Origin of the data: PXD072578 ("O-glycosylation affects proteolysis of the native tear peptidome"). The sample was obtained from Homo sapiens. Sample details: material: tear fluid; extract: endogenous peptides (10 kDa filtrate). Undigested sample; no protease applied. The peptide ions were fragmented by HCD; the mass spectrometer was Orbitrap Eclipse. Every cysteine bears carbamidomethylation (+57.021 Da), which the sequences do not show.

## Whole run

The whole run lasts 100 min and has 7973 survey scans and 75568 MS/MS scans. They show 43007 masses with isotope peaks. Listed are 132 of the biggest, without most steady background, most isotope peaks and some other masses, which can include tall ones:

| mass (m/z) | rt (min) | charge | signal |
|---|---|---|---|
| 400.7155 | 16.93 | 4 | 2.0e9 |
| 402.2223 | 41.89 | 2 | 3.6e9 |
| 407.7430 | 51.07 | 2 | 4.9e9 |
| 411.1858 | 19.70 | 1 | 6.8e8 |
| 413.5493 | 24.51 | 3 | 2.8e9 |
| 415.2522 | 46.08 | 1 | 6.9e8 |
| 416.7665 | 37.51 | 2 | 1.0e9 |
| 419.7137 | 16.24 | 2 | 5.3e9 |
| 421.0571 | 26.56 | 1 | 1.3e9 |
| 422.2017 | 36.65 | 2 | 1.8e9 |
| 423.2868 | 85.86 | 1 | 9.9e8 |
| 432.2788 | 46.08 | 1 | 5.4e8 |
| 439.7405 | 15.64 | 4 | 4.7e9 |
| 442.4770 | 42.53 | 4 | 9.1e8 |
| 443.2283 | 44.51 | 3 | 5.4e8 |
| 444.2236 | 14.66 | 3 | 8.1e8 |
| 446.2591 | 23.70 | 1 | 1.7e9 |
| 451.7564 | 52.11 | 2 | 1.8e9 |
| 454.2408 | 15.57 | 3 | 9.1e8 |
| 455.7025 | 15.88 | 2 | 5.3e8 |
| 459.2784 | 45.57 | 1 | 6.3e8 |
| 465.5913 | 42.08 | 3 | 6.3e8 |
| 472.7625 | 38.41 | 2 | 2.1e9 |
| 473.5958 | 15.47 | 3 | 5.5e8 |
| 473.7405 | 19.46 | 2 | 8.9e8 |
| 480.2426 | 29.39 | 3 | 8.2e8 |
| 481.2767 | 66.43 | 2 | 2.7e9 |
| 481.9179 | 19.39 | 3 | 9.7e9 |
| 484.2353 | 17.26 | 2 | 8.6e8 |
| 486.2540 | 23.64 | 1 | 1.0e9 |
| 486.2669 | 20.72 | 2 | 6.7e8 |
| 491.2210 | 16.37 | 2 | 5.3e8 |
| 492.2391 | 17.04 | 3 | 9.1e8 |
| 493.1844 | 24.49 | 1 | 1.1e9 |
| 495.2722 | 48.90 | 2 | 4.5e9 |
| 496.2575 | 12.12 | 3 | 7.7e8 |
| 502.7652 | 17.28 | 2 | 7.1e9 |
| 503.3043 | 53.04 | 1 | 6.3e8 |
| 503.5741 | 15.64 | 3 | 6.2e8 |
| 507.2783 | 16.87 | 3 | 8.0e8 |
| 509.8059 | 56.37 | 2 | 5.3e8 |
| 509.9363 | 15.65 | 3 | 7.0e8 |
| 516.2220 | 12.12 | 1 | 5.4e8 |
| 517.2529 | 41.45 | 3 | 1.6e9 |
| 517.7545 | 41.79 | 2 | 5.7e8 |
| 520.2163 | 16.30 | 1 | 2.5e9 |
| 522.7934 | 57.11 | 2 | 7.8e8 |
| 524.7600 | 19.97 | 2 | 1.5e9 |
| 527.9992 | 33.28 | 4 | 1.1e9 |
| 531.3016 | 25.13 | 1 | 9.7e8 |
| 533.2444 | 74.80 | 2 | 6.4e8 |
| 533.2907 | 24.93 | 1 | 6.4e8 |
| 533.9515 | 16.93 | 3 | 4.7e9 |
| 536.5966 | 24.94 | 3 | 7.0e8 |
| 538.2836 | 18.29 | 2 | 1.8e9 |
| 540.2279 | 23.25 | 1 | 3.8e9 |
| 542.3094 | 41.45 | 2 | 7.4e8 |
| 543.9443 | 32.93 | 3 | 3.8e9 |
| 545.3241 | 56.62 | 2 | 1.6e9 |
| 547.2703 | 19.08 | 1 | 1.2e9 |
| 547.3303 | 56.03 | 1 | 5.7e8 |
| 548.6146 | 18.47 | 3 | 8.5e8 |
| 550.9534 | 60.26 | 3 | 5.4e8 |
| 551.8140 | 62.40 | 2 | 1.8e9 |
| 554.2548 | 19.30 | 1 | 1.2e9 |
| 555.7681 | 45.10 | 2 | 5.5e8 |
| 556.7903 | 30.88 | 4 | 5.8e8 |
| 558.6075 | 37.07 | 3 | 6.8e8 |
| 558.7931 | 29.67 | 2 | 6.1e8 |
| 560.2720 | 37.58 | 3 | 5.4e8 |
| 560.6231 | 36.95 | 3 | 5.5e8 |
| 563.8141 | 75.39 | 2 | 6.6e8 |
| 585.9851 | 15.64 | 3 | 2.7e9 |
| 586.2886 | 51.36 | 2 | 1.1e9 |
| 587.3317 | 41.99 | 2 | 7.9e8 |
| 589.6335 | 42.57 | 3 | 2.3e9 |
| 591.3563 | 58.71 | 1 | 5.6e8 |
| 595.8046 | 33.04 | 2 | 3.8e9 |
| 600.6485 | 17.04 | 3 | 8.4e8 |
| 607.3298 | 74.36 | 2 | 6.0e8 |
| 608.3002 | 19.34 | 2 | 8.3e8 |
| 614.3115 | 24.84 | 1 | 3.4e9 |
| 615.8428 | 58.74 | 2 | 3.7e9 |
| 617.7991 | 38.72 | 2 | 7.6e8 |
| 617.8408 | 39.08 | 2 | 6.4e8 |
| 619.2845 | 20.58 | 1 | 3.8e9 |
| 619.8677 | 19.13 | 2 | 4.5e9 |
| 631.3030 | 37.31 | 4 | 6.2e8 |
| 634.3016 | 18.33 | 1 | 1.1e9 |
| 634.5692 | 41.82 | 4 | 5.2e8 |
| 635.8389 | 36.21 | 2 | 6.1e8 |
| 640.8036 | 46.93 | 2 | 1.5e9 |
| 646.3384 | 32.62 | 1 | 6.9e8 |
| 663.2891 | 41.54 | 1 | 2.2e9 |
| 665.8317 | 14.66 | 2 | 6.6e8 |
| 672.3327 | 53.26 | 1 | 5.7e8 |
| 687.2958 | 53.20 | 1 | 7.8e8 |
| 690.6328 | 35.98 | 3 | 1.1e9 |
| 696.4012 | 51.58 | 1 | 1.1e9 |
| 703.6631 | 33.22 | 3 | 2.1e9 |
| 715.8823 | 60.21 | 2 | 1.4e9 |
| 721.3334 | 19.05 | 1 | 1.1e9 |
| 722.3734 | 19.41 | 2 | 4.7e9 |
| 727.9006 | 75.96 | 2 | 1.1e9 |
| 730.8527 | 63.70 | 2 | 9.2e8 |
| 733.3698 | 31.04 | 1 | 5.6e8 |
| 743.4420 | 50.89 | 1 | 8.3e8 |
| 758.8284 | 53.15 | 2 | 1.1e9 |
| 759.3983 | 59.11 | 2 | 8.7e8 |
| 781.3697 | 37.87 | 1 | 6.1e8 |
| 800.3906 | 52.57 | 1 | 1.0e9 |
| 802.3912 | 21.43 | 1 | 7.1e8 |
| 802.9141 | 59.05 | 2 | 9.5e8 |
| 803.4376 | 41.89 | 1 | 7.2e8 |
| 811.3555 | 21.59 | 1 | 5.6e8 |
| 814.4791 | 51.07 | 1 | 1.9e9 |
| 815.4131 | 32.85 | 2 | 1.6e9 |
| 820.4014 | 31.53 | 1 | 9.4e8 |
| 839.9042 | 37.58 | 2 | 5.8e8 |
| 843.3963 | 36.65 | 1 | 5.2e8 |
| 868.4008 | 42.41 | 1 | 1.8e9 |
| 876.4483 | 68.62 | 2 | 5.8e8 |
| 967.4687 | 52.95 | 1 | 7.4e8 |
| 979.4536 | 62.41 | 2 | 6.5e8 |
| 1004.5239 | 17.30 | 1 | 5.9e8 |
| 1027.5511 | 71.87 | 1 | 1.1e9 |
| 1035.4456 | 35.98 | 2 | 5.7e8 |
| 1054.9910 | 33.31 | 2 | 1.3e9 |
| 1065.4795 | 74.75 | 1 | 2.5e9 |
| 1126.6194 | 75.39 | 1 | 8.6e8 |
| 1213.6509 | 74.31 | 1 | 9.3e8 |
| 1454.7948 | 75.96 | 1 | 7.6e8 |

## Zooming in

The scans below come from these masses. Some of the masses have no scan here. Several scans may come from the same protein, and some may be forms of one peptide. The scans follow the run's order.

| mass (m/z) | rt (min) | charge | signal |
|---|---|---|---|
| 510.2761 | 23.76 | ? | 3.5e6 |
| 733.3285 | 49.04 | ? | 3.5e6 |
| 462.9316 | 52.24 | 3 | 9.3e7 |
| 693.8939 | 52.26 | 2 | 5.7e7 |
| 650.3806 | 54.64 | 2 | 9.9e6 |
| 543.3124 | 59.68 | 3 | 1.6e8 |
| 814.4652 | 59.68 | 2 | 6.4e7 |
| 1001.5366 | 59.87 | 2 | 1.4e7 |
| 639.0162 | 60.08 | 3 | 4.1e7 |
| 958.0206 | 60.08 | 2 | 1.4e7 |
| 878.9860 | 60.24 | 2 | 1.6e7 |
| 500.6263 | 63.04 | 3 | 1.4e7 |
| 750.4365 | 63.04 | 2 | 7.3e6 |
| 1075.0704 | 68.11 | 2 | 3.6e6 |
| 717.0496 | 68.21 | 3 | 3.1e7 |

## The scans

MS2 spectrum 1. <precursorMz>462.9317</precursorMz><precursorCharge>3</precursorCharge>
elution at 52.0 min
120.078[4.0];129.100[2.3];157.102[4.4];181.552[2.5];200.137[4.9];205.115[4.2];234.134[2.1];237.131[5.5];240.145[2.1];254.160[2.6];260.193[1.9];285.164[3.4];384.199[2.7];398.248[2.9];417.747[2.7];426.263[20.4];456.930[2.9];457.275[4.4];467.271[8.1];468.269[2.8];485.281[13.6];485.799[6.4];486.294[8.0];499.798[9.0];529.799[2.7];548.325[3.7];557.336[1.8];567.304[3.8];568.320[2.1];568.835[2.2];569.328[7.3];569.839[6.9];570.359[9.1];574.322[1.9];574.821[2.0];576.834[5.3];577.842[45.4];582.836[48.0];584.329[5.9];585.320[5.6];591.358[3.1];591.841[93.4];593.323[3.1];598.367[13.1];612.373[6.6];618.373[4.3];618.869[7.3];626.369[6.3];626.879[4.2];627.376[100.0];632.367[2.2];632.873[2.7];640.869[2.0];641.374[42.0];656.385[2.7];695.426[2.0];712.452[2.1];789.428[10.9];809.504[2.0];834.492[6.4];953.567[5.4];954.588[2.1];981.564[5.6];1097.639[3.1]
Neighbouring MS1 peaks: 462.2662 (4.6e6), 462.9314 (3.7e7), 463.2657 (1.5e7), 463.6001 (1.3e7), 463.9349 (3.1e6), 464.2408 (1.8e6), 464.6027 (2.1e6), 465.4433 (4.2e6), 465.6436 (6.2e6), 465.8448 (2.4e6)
Fragment matches:
205.115 y2
789.428 y7
285.164 b2
398.248 b3
485.281 b4
598.367 b5
695.426 b6
426.263 b7^2
499.798 b8^2
548.325 b9^2
591.841 b10^2
641.374 b11^2
467.271 b4-18
834.492 b7-17
417.747 b7-17^2
981.564 b8-17
582.836 b10-18^2
632.367 b11-18^2
456.930 precursor-18^3
254.160 internal PR
120.078 immonium F
632.873 b11-18^2 iso1
Top candidate: RQLSLPRFPSVS
Confidence: 0.99

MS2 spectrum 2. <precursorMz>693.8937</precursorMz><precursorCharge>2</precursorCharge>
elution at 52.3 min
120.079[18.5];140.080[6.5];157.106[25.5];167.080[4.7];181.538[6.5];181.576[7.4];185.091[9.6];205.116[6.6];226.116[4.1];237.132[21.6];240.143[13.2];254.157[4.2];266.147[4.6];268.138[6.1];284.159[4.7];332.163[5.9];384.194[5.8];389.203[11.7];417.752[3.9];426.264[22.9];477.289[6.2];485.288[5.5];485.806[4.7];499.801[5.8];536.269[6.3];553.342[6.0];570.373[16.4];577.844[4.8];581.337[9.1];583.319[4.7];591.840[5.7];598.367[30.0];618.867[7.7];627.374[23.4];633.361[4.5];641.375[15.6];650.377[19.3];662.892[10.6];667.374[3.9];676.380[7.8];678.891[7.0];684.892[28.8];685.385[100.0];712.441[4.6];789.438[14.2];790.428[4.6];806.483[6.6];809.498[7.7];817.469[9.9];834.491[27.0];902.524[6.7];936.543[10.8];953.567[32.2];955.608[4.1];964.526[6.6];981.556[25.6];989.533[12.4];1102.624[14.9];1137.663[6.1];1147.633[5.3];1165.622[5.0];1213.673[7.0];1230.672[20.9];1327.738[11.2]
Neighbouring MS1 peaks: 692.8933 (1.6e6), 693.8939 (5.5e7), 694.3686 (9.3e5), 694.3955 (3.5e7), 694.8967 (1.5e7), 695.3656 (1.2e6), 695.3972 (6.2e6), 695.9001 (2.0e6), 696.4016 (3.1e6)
The same neutral mass as scan 1, at another charge and at about the same time. Shared peaks include scan 1's b4, b5, b7^2, b8^2, b10^2, b11^2, y2 and y7.
Fragment matches:
205.116 y2
389.203 y4
536.269 y5
789.438 y7
902.524 y8
989.533 y9
1102.624 y10
1230.672 y11
485.288 b4
598.367 b5
426.264 b7^2
499.801 b8^2
591.840 b10^2
641.375 b11^2
1213.673 y11-17
268.138 b2-17
581.337 b5-17
834.491 b7-17
417.752 b7-17^2
981.556 b8-17
583.319 b10-17^2
570.373 a5
684.892 precursor-18^2
685.385 precursor-17^2
167.080 internal PS-18
185.091 internal PS
266.147 internal PSV-18
284.159 internal PSV
332.163 internal FPS
120.079 immonium F
Top candidate: RQLSLPRFPSVS
Confidence: 0.99

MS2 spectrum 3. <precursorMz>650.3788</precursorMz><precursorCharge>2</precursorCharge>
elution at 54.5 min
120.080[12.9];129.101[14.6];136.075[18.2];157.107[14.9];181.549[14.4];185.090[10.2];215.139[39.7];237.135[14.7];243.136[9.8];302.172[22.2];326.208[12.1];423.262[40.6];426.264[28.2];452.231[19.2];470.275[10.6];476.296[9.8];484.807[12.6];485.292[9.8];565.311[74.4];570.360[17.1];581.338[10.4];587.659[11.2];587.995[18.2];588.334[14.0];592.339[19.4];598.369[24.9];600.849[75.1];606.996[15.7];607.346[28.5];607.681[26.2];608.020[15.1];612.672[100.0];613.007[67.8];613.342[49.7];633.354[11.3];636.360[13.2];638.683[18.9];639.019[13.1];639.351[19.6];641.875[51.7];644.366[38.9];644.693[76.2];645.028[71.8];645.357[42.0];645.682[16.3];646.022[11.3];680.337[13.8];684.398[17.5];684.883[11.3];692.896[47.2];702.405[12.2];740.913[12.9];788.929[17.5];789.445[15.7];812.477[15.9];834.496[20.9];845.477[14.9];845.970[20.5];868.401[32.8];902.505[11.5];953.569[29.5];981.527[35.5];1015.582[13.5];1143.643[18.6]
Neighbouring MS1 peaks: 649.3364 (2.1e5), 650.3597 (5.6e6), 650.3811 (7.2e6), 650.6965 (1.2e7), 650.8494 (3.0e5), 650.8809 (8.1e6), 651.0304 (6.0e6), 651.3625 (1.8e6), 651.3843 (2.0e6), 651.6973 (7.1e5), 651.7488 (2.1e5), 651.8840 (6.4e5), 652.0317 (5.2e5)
Compared with scan 2, this peptide measures about 87.03 Da lighter. Recurring here: scan 2's b4, b5 and b7^2. Moved by the same mass: scan 2's y4 to 302.172 (y3 here), y7 to 702.405 (y6 here), y9 to 902.505 (y8 here), y10 to 1015.582 (y9 here), y11 to 1143.643 (y10 here).
Fragment matches:
302.172 y3
702.405 y6
902.505 y8
1015.582 y9
1143.643 y10
485.292 b4
598.369 b5
426.264 b7^2
581.338 b5-17
834.496 b7-17
641.875 precursor-17^2
120.080 immonium F
Top candidate: RQLSLPRFPSV
Confidence: 0.90
Probably co-isolated: ELARTLKRLGMDGYRGI [z=3] - b2 243.136, b4 470.275, y5 565.311, y6 680.337, y8 868.401

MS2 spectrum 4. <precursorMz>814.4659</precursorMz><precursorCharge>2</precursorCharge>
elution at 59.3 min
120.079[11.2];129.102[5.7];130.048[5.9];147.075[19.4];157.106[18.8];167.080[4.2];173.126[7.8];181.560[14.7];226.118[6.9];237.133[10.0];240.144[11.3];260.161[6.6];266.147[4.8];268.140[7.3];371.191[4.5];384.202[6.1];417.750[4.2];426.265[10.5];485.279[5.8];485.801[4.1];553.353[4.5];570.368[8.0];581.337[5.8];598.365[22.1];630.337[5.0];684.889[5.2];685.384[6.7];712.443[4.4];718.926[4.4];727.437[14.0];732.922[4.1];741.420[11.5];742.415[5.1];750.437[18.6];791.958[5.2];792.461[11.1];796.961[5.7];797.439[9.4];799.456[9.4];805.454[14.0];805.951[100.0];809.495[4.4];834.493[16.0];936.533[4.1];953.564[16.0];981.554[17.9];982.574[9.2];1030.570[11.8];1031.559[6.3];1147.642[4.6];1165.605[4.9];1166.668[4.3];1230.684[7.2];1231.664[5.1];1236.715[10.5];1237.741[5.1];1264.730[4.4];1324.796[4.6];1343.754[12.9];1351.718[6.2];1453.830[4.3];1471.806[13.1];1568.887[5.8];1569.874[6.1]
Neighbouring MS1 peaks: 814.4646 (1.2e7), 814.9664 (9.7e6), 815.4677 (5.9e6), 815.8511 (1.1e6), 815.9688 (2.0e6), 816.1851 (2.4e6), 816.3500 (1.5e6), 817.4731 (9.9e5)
Against scan 1, the neutral mass is about 241.14 Da heavier. Shared peaks include scan 1's b4, b5 and b7^2. Shifted by that mass: that scan's y7 to 1030.570 (y9 here).
Fragment matches:
147.075 y1
260.161 y2
630.337 y6
1030.570 y9
1230.684 y11
1343.754 y12
1471.806 y13
485.279 b4
598.365 b5
426.265 b7^2
684.889 b12^2
741.420 b13^2
130.048 y1-17
1453.830 y13-18
268.140 b2-17
581.337 b5-17
834.493 b7-17
417.750 b7-17^2
981.554 b8-17
1264.730 b11-17
1351.718 b12-17
732.922 b13-17^2
570.368 a5
805.454 precursor-18^2
805.951 precursor-17^2
371.191 internal PSVS
120.079 immonium F
Top candidate: RQLSLPRFPSVSLQ
Confidence: 0.99

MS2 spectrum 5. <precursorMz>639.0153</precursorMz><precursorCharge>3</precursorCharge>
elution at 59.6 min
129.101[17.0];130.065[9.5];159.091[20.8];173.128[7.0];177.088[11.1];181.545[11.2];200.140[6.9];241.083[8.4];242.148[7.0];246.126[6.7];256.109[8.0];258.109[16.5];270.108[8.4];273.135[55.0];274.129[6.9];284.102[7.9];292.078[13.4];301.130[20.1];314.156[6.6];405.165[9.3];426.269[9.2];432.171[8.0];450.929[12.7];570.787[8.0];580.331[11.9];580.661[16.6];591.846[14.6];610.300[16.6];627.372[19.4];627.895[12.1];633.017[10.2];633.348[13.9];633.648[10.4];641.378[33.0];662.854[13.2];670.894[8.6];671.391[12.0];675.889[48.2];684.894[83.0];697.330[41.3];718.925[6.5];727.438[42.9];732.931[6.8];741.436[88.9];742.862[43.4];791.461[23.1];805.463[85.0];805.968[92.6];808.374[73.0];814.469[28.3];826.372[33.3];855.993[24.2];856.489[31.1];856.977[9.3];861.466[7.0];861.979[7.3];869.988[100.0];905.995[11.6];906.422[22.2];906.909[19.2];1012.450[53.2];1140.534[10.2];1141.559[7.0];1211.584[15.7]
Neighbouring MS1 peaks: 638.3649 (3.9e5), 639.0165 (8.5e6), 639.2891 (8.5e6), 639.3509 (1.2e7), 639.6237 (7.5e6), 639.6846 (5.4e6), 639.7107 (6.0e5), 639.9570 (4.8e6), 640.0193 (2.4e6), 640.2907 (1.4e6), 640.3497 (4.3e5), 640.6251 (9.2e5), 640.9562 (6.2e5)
Relative to scan 4, the neutral mass is about 287.11 Da heavier. Recurring here: scan 4's b7^2, b12^2 and b13^2.
Fragment matches:
177.088 y2
426.269 b7^2
591.846 b10^2
641.378 b11^2
684.894 b12^2
741.436 b13^2
805.463 b14^2
869.988 b15^2
675.889 b12-18^2
861.466 b15-17^2
633.017 precursor-18^3
633.348 precursor-17^3
805.968 b14^2 iso1
Top candidate: RQLSLPRFPSVSLQEAS
Confidence: 0.90
Probably co-isolated: NWMCLAKWESGYNTR [z=3] - b2 301.130, b3 432.171, y5 610.300, y6 697.330, y7 826.372, y8 1012.450, y10 1211.584

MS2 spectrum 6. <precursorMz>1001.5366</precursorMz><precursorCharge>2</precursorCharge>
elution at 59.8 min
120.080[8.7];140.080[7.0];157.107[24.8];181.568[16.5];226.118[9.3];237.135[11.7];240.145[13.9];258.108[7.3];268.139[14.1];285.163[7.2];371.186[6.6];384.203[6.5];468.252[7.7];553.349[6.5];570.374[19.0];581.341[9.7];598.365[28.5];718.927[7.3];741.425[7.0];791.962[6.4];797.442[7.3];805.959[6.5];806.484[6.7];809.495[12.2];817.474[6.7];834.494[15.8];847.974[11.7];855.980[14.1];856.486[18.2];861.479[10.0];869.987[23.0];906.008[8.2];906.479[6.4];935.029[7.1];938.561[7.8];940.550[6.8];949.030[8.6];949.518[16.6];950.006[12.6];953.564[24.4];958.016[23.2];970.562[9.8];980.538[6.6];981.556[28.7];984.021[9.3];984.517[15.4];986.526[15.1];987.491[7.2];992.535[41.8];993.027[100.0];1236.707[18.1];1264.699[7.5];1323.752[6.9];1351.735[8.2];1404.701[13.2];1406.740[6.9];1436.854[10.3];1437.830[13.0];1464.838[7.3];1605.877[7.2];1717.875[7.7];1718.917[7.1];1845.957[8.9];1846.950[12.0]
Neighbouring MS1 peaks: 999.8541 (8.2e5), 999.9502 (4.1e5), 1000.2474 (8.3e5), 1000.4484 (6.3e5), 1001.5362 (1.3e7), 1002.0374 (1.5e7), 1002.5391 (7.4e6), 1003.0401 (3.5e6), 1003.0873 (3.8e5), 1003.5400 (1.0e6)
Relative to scan 4, the neutral mass is about 374.14 Da heavier. Shared peaks include that scan's b5 and b13^2. Shifted by that mass: scan 4's y9 to 1404.701 (y13 here), y12 to 1717.875 (y16 here), y13 to 1845.957 (y17 here).
Fragment matches:
1404.701 y13
1717.875 y16
1845.957 y17
285.163 b2
598.365 b5
741.425 b13^2
869.987 b15^2
949.030 b17^2
268.139 b2-17
468.252 b4-17
581.341 b5-17
834.494 b7-17
981.556 b8-17
1264.699 b11-17
1351.735 b12-17
1464.838 b13-17
861.479 b15-17^2
992.535 precursor-18^2
993.027 precursor-17^2
258.108 internal QE
120.080 immonium F
1846.950 y17 iso1
Top candidate: RQLSLPRFPSVSLQEASS
Confidence: 0.90

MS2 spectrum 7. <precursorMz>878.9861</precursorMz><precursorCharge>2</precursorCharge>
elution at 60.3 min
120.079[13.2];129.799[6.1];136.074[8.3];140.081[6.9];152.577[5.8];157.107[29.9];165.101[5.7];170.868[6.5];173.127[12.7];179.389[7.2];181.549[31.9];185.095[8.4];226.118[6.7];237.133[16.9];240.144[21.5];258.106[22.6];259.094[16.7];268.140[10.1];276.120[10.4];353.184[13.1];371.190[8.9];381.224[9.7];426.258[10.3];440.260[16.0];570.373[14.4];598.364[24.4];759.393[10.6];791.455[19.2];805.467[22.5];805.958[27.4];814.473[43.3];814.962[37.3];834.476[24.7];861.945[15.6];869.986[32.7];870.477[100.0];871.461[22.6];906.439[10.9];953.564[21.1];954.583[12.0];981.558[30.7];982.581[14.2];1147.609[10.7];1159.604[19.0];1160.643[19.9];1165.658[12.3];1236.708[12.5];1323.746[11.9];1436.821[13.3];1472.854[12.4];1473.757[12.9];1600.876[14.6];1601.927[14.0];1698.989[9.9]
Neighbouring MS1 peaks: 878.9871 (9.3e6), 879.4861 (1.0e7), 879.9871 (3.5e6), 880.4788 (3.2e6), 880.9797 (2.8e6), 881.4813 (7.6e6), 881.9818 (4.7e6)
Relative to scan 4, this peptide measures about 129.04 Da heavier. Shared peaks include scan 4's b5 and b7^2. Moved by the same mass: that scan's y1 to 276.120 (y2 here), y6 to 759.393 (y7 here), y9 to 1159.604 (y10 here), y13 to 1600.876 (y14 here).
Fragment matches:
276.120 y2
759.393 y7
906.439 y8
1159.604 y10
1600.876 y14
598.364 b5
426.258 b7^2
805.467 b14^2
258.106 y2-18
259.094 y2-17
371.190 y3-18
268.140 b2-17
381.224 b3-17
981.558 b8-17
1165.658 b10-17
570.373 a5
869.986 precursor-18^2
870.477 precursor-17^2
120.079 immonium F
Top candidate: RQLSLPRFPSVSLQE
Confidence: 0.90

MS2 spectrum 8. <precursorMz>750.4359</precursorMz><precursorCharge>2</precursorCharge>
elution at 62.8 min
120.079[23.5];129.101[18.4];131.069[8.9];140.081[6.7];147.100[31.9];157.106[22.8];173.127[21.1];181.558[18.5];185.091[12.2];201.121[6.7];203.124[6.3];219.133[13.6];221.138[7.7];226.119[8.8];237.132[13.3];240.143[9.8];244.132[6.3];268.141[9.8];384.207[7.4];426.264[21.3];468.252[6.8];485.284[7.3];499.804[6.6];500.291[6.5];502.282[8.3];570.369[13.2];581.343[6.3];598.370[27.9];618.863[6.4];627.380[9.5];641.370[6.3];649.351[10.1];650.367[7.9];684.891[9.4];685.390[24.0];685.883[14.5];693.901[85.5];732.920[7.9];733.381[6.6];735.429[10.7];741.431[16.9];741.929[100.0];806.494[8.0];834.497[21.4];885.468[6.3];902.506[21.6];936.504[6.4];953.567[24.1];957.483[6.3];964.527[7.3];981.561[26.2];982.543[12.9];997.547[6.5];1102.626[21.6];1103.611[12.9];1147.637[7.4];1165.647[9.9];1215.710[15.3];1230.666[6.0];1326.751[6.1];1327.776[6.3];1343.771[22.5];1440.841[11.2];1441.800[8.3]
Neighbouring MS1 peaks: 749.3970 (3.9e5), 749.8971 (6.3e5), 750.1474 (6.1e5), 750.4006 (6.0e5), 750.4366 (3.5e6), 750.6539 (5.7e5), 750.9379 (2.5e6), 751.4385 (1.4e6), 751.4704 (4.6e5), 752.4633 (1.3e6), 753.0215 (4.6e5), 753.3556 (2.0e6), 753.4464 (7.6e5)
Against scan 1, the neutral mass is about 113.08 Da heavier. The peaks in common include that scan's b4, b5, b7^2, b8^2 and b11^2. Moved by the same mass: that scan's y7 to 902.506 (y8 here).
Fragment matches:
219.133 y2
502.282 y5
649.351 y6
902.506 y8
1102.626 y10
1215.710 y11
1343.771 y12
485.284 b4
598.370 b5
426.264 b7^2
499.804 b8^2
641.370 b11^2
684.891 b12^2
201.121 y2-18
885.468 y8-17
1326.751 y12-17
268.141 b2-17
468.252 b4-17
581.343 b5-17
834.497 b7-17
981.561 b8-17
1165.647 b10-17
570.369 a5
741.431 precursor-18^2
741.929 precursor-17^2
185.091 internal PS
120.079 immonium F
Top candidate: RQLSLPRFPSVSL
Confidence: 0.99

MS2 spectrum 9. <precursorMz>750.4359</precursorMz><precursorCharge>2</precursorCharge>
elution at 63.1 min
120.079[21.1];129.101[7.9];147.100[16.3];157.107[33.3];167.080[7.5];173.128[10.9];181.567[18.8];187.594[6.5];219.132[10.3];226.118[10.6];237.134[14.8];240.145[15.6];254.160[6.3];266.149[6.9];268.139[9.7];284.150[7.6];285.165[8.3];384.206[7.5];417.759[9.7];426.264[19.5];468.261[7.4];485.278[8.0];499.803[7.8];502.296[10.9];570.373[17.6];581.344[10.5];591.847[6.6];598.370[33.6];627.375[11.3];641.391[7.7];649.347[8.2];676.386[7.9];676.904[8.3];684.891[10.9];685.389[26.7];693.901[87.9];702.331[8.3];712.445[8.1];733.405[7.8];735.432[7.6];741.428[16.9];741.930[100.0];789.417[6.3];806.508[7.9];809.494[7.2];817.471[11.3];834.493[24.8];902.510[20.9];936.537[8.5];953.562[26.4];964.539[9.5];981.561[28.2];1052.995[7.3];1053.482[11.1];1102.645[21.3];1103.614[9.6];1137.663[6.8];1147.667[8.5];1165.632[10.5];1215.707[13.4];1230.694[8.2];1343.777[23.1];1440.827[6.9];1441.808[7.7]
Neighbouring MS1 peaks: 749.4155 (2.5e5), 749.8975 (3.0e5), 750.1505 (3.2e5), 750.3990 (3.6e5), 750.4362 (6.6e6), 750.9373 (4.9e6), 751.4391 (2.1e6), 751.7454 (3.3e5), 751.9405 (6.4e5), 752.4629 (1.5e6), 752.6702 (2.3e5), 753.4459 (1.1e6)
Same precursor as scan 8 and at about the same time. The peaks in common include that scan's b8^2, b12^2, y2, y6, y8, y10, y11 and y12.
Fragment matches:
219.132 y2
502.296 y5
649.347 y6
902.510 y8
1102.645 y10
1215.707 y11
1343.777 y12
285.165 b2
485.278 b4
598.370 b5
426.264 b7^2
499.803 b8^2
591.847 b10^2
684.891 b12^2
268.139 b2-17
468.261 b4-17
581.344 b5-17
834.493 b7-17
417.759 b7-17^2
981.561 b8-17
1165.632 b10-17
676.386 b12-17^2
570.373 a5
741.428 precursor-18^2
741.930 precursor-17^2
254.160 internal PR
120.079 immonium F
Top candidate: RQLSLPRFPSVSL
Confidence: 0.99

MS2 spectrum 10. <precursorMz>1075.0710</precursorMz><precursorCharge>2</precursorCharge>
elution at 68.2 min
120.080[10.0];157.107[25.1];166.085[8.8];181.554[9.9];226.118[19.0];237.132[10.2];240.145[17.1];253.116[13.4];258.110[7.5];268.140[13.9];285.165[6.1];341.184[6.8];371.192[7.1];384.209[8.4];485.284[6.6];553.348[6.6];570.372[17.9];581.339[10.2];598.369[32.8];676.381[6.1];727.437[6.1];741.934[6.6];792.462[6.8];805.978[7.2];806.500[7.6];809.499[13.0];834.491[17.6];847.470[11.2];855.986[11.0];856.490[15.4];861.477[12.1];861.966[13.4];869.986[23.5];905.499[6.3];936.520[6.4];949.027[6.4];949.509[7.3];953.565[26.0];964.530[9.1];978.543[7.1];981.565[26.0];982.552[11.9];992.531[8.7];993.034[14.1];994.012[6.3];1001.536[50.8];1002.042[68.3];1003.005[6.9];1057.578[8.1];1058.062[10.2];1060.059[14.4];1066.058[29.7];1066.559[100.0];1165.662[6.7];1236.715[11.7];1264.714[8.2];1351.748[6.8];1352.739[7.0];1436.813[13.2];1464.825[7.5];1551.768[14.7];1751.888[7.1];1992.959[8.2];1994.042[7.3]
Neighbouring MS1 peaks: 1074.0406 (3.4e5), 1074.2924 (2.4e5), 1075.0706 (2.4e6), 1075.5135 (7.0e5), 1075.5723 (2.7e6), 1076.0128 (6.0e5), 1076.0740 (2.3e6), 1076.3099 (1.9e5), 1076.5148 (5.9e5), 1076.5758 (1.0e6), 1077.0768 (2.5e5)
Compared with scan 6, this peptide measures about 147.07 Da heavier. Shared peaks include scan 6's b2, b5, b15^2 and b17^2. Moved by the same mass: scan 6's y13 to 1551.768 (y14 here).
Fragment matches:
166.085 y1
253.116 y2
1551.768 y14
1751.888 y16
285.165 b2
485.284 b4
598.369 b5
869.986 b15^2
905.499 b16^2
949.027 b17^2
992.531 b18^2
268.140 b2-17
581.339 b5-17
834.491 b7-17
981.565 b8-17
1165.662 b10-17
1264.714 b11-17
1351.748 b12-17
676.381 b12-17^2
1464.825 b13-17
861.477 b15-17^2
570.372 a5
1066.058 precursor-18^2
1066.559 precursor-17^2
258.110 internal QE
371.192 internal LQE
120.080 immonium F
993.034 b18^2 iso1
Top candidate: RQLSLPRFPSVSLQEASSF
Confidence: 0.90

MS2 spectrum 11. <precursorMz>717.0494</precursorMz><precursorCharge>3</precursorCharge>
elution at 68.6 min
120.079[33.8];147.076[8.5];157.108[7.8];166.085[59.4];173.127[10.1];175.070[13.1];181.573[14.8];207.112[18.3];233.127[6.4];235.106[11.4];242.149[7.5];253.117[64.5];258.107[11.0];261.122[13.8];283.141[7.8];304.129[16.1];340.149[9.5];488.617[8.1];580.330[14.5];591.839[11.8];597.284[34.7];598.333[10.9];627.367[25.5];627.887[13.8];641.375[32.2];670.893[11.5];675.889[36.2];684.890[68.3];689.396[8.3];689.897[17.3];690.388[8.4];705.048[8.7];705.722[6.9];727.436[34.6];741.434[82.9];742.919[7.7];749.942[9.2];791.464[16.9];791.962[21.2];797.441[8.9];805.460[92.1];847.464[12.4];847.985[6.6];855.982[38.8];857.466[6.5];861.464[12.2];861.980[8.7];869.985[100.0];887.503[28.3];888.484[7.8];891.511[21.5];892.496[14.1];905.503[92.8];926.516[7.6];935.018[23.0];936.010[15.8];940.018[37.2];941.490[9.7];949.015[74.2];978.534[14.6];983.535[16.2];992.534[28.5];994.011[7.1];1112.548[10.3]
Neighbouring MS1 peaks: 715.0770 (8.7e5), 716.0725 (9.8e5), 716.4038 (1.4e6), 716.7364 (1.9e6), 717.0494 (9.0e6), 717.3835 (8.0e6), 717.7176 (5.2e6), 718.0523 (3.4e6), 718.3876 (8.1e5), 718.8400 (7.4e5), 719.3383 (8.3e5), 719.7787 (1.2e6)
The same neutral mass as scan 10, in a different charge state and at about the same time. The peaks in common include scan 10's b15^2, b16^2, b17^2, b18^2, y1 and y2.
Fragment matches:
166.085 y1
253.117 y2
340.149 y3
591.839 b10^2
641.375 b11^2
684.890 b12^2
741.434 b13^2
805.460 b14^2
869.985 b15^2
905.503 b16^2
949.015 b17^2
992.534 b18^2
235.106 y2-18
675.889 b12-18^2
861.464 b15-17^2
940.018 b17-18^2
983.535 b18-18^2
147.076 internal SS-28
175.070 internal SS
242.149 internal QL
258.107 internal QE
120.079 immonium F
Top candidate: RQLSLPRFPSVSLQEASSF
Confidence: 0.99

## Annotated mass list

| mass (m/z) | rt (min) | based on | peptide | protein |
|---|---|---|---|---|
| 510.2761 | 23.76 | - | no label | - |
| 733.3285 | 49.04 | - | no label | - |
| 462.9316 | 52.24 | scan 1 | RQLSLPRFPSVS | PRR4 |
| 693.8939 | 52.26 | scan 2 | RQLSLPRFPSVS | PRR4 |
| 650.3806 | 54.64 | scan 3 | RQLSLPRFPSV | PRR4 |
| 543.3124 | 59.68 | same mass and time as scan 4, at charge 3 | RQLSLPRFPSVSLQ | PRR4 |
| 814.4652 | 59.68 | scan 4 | RQLSLPRFPSVSLQ | PRR4 |
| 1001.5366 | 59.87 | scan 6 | RQLSLPRFPSVSLQEASS | PRR4 |
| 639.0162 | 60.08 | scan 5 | RQLSLPRFPSVSLQEAS | PRR4 |
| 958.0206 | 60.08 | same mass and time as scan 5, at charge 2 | RQLSLPRFPSVSLQEAS | PRR4 |
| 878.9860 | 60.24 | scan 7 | RQLSLPRFPSVSLQE | PRR4 |
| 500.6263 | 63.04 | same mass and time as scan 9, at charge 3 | RQLSLPRFPSVSL | PRR4 |
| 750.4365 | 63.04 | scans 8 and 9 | RQLSLPRFPSVSL | PRR4 |
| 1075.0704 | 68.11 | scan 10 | RQLSLPRFPSVSLQEASSF | PRR4 |
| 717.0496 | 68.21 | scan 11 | RQLSLPRFPSVSLQEASSF | PRR4 |

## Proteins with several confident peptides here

- Scans 1, 2, 3, 4, 5, 6, 7, 8, 9, 10 and 11: 8 peptides of Proline-rich protein 4 (PRR4, Q16378). These scans cover residues 100-118 of its 134 residues.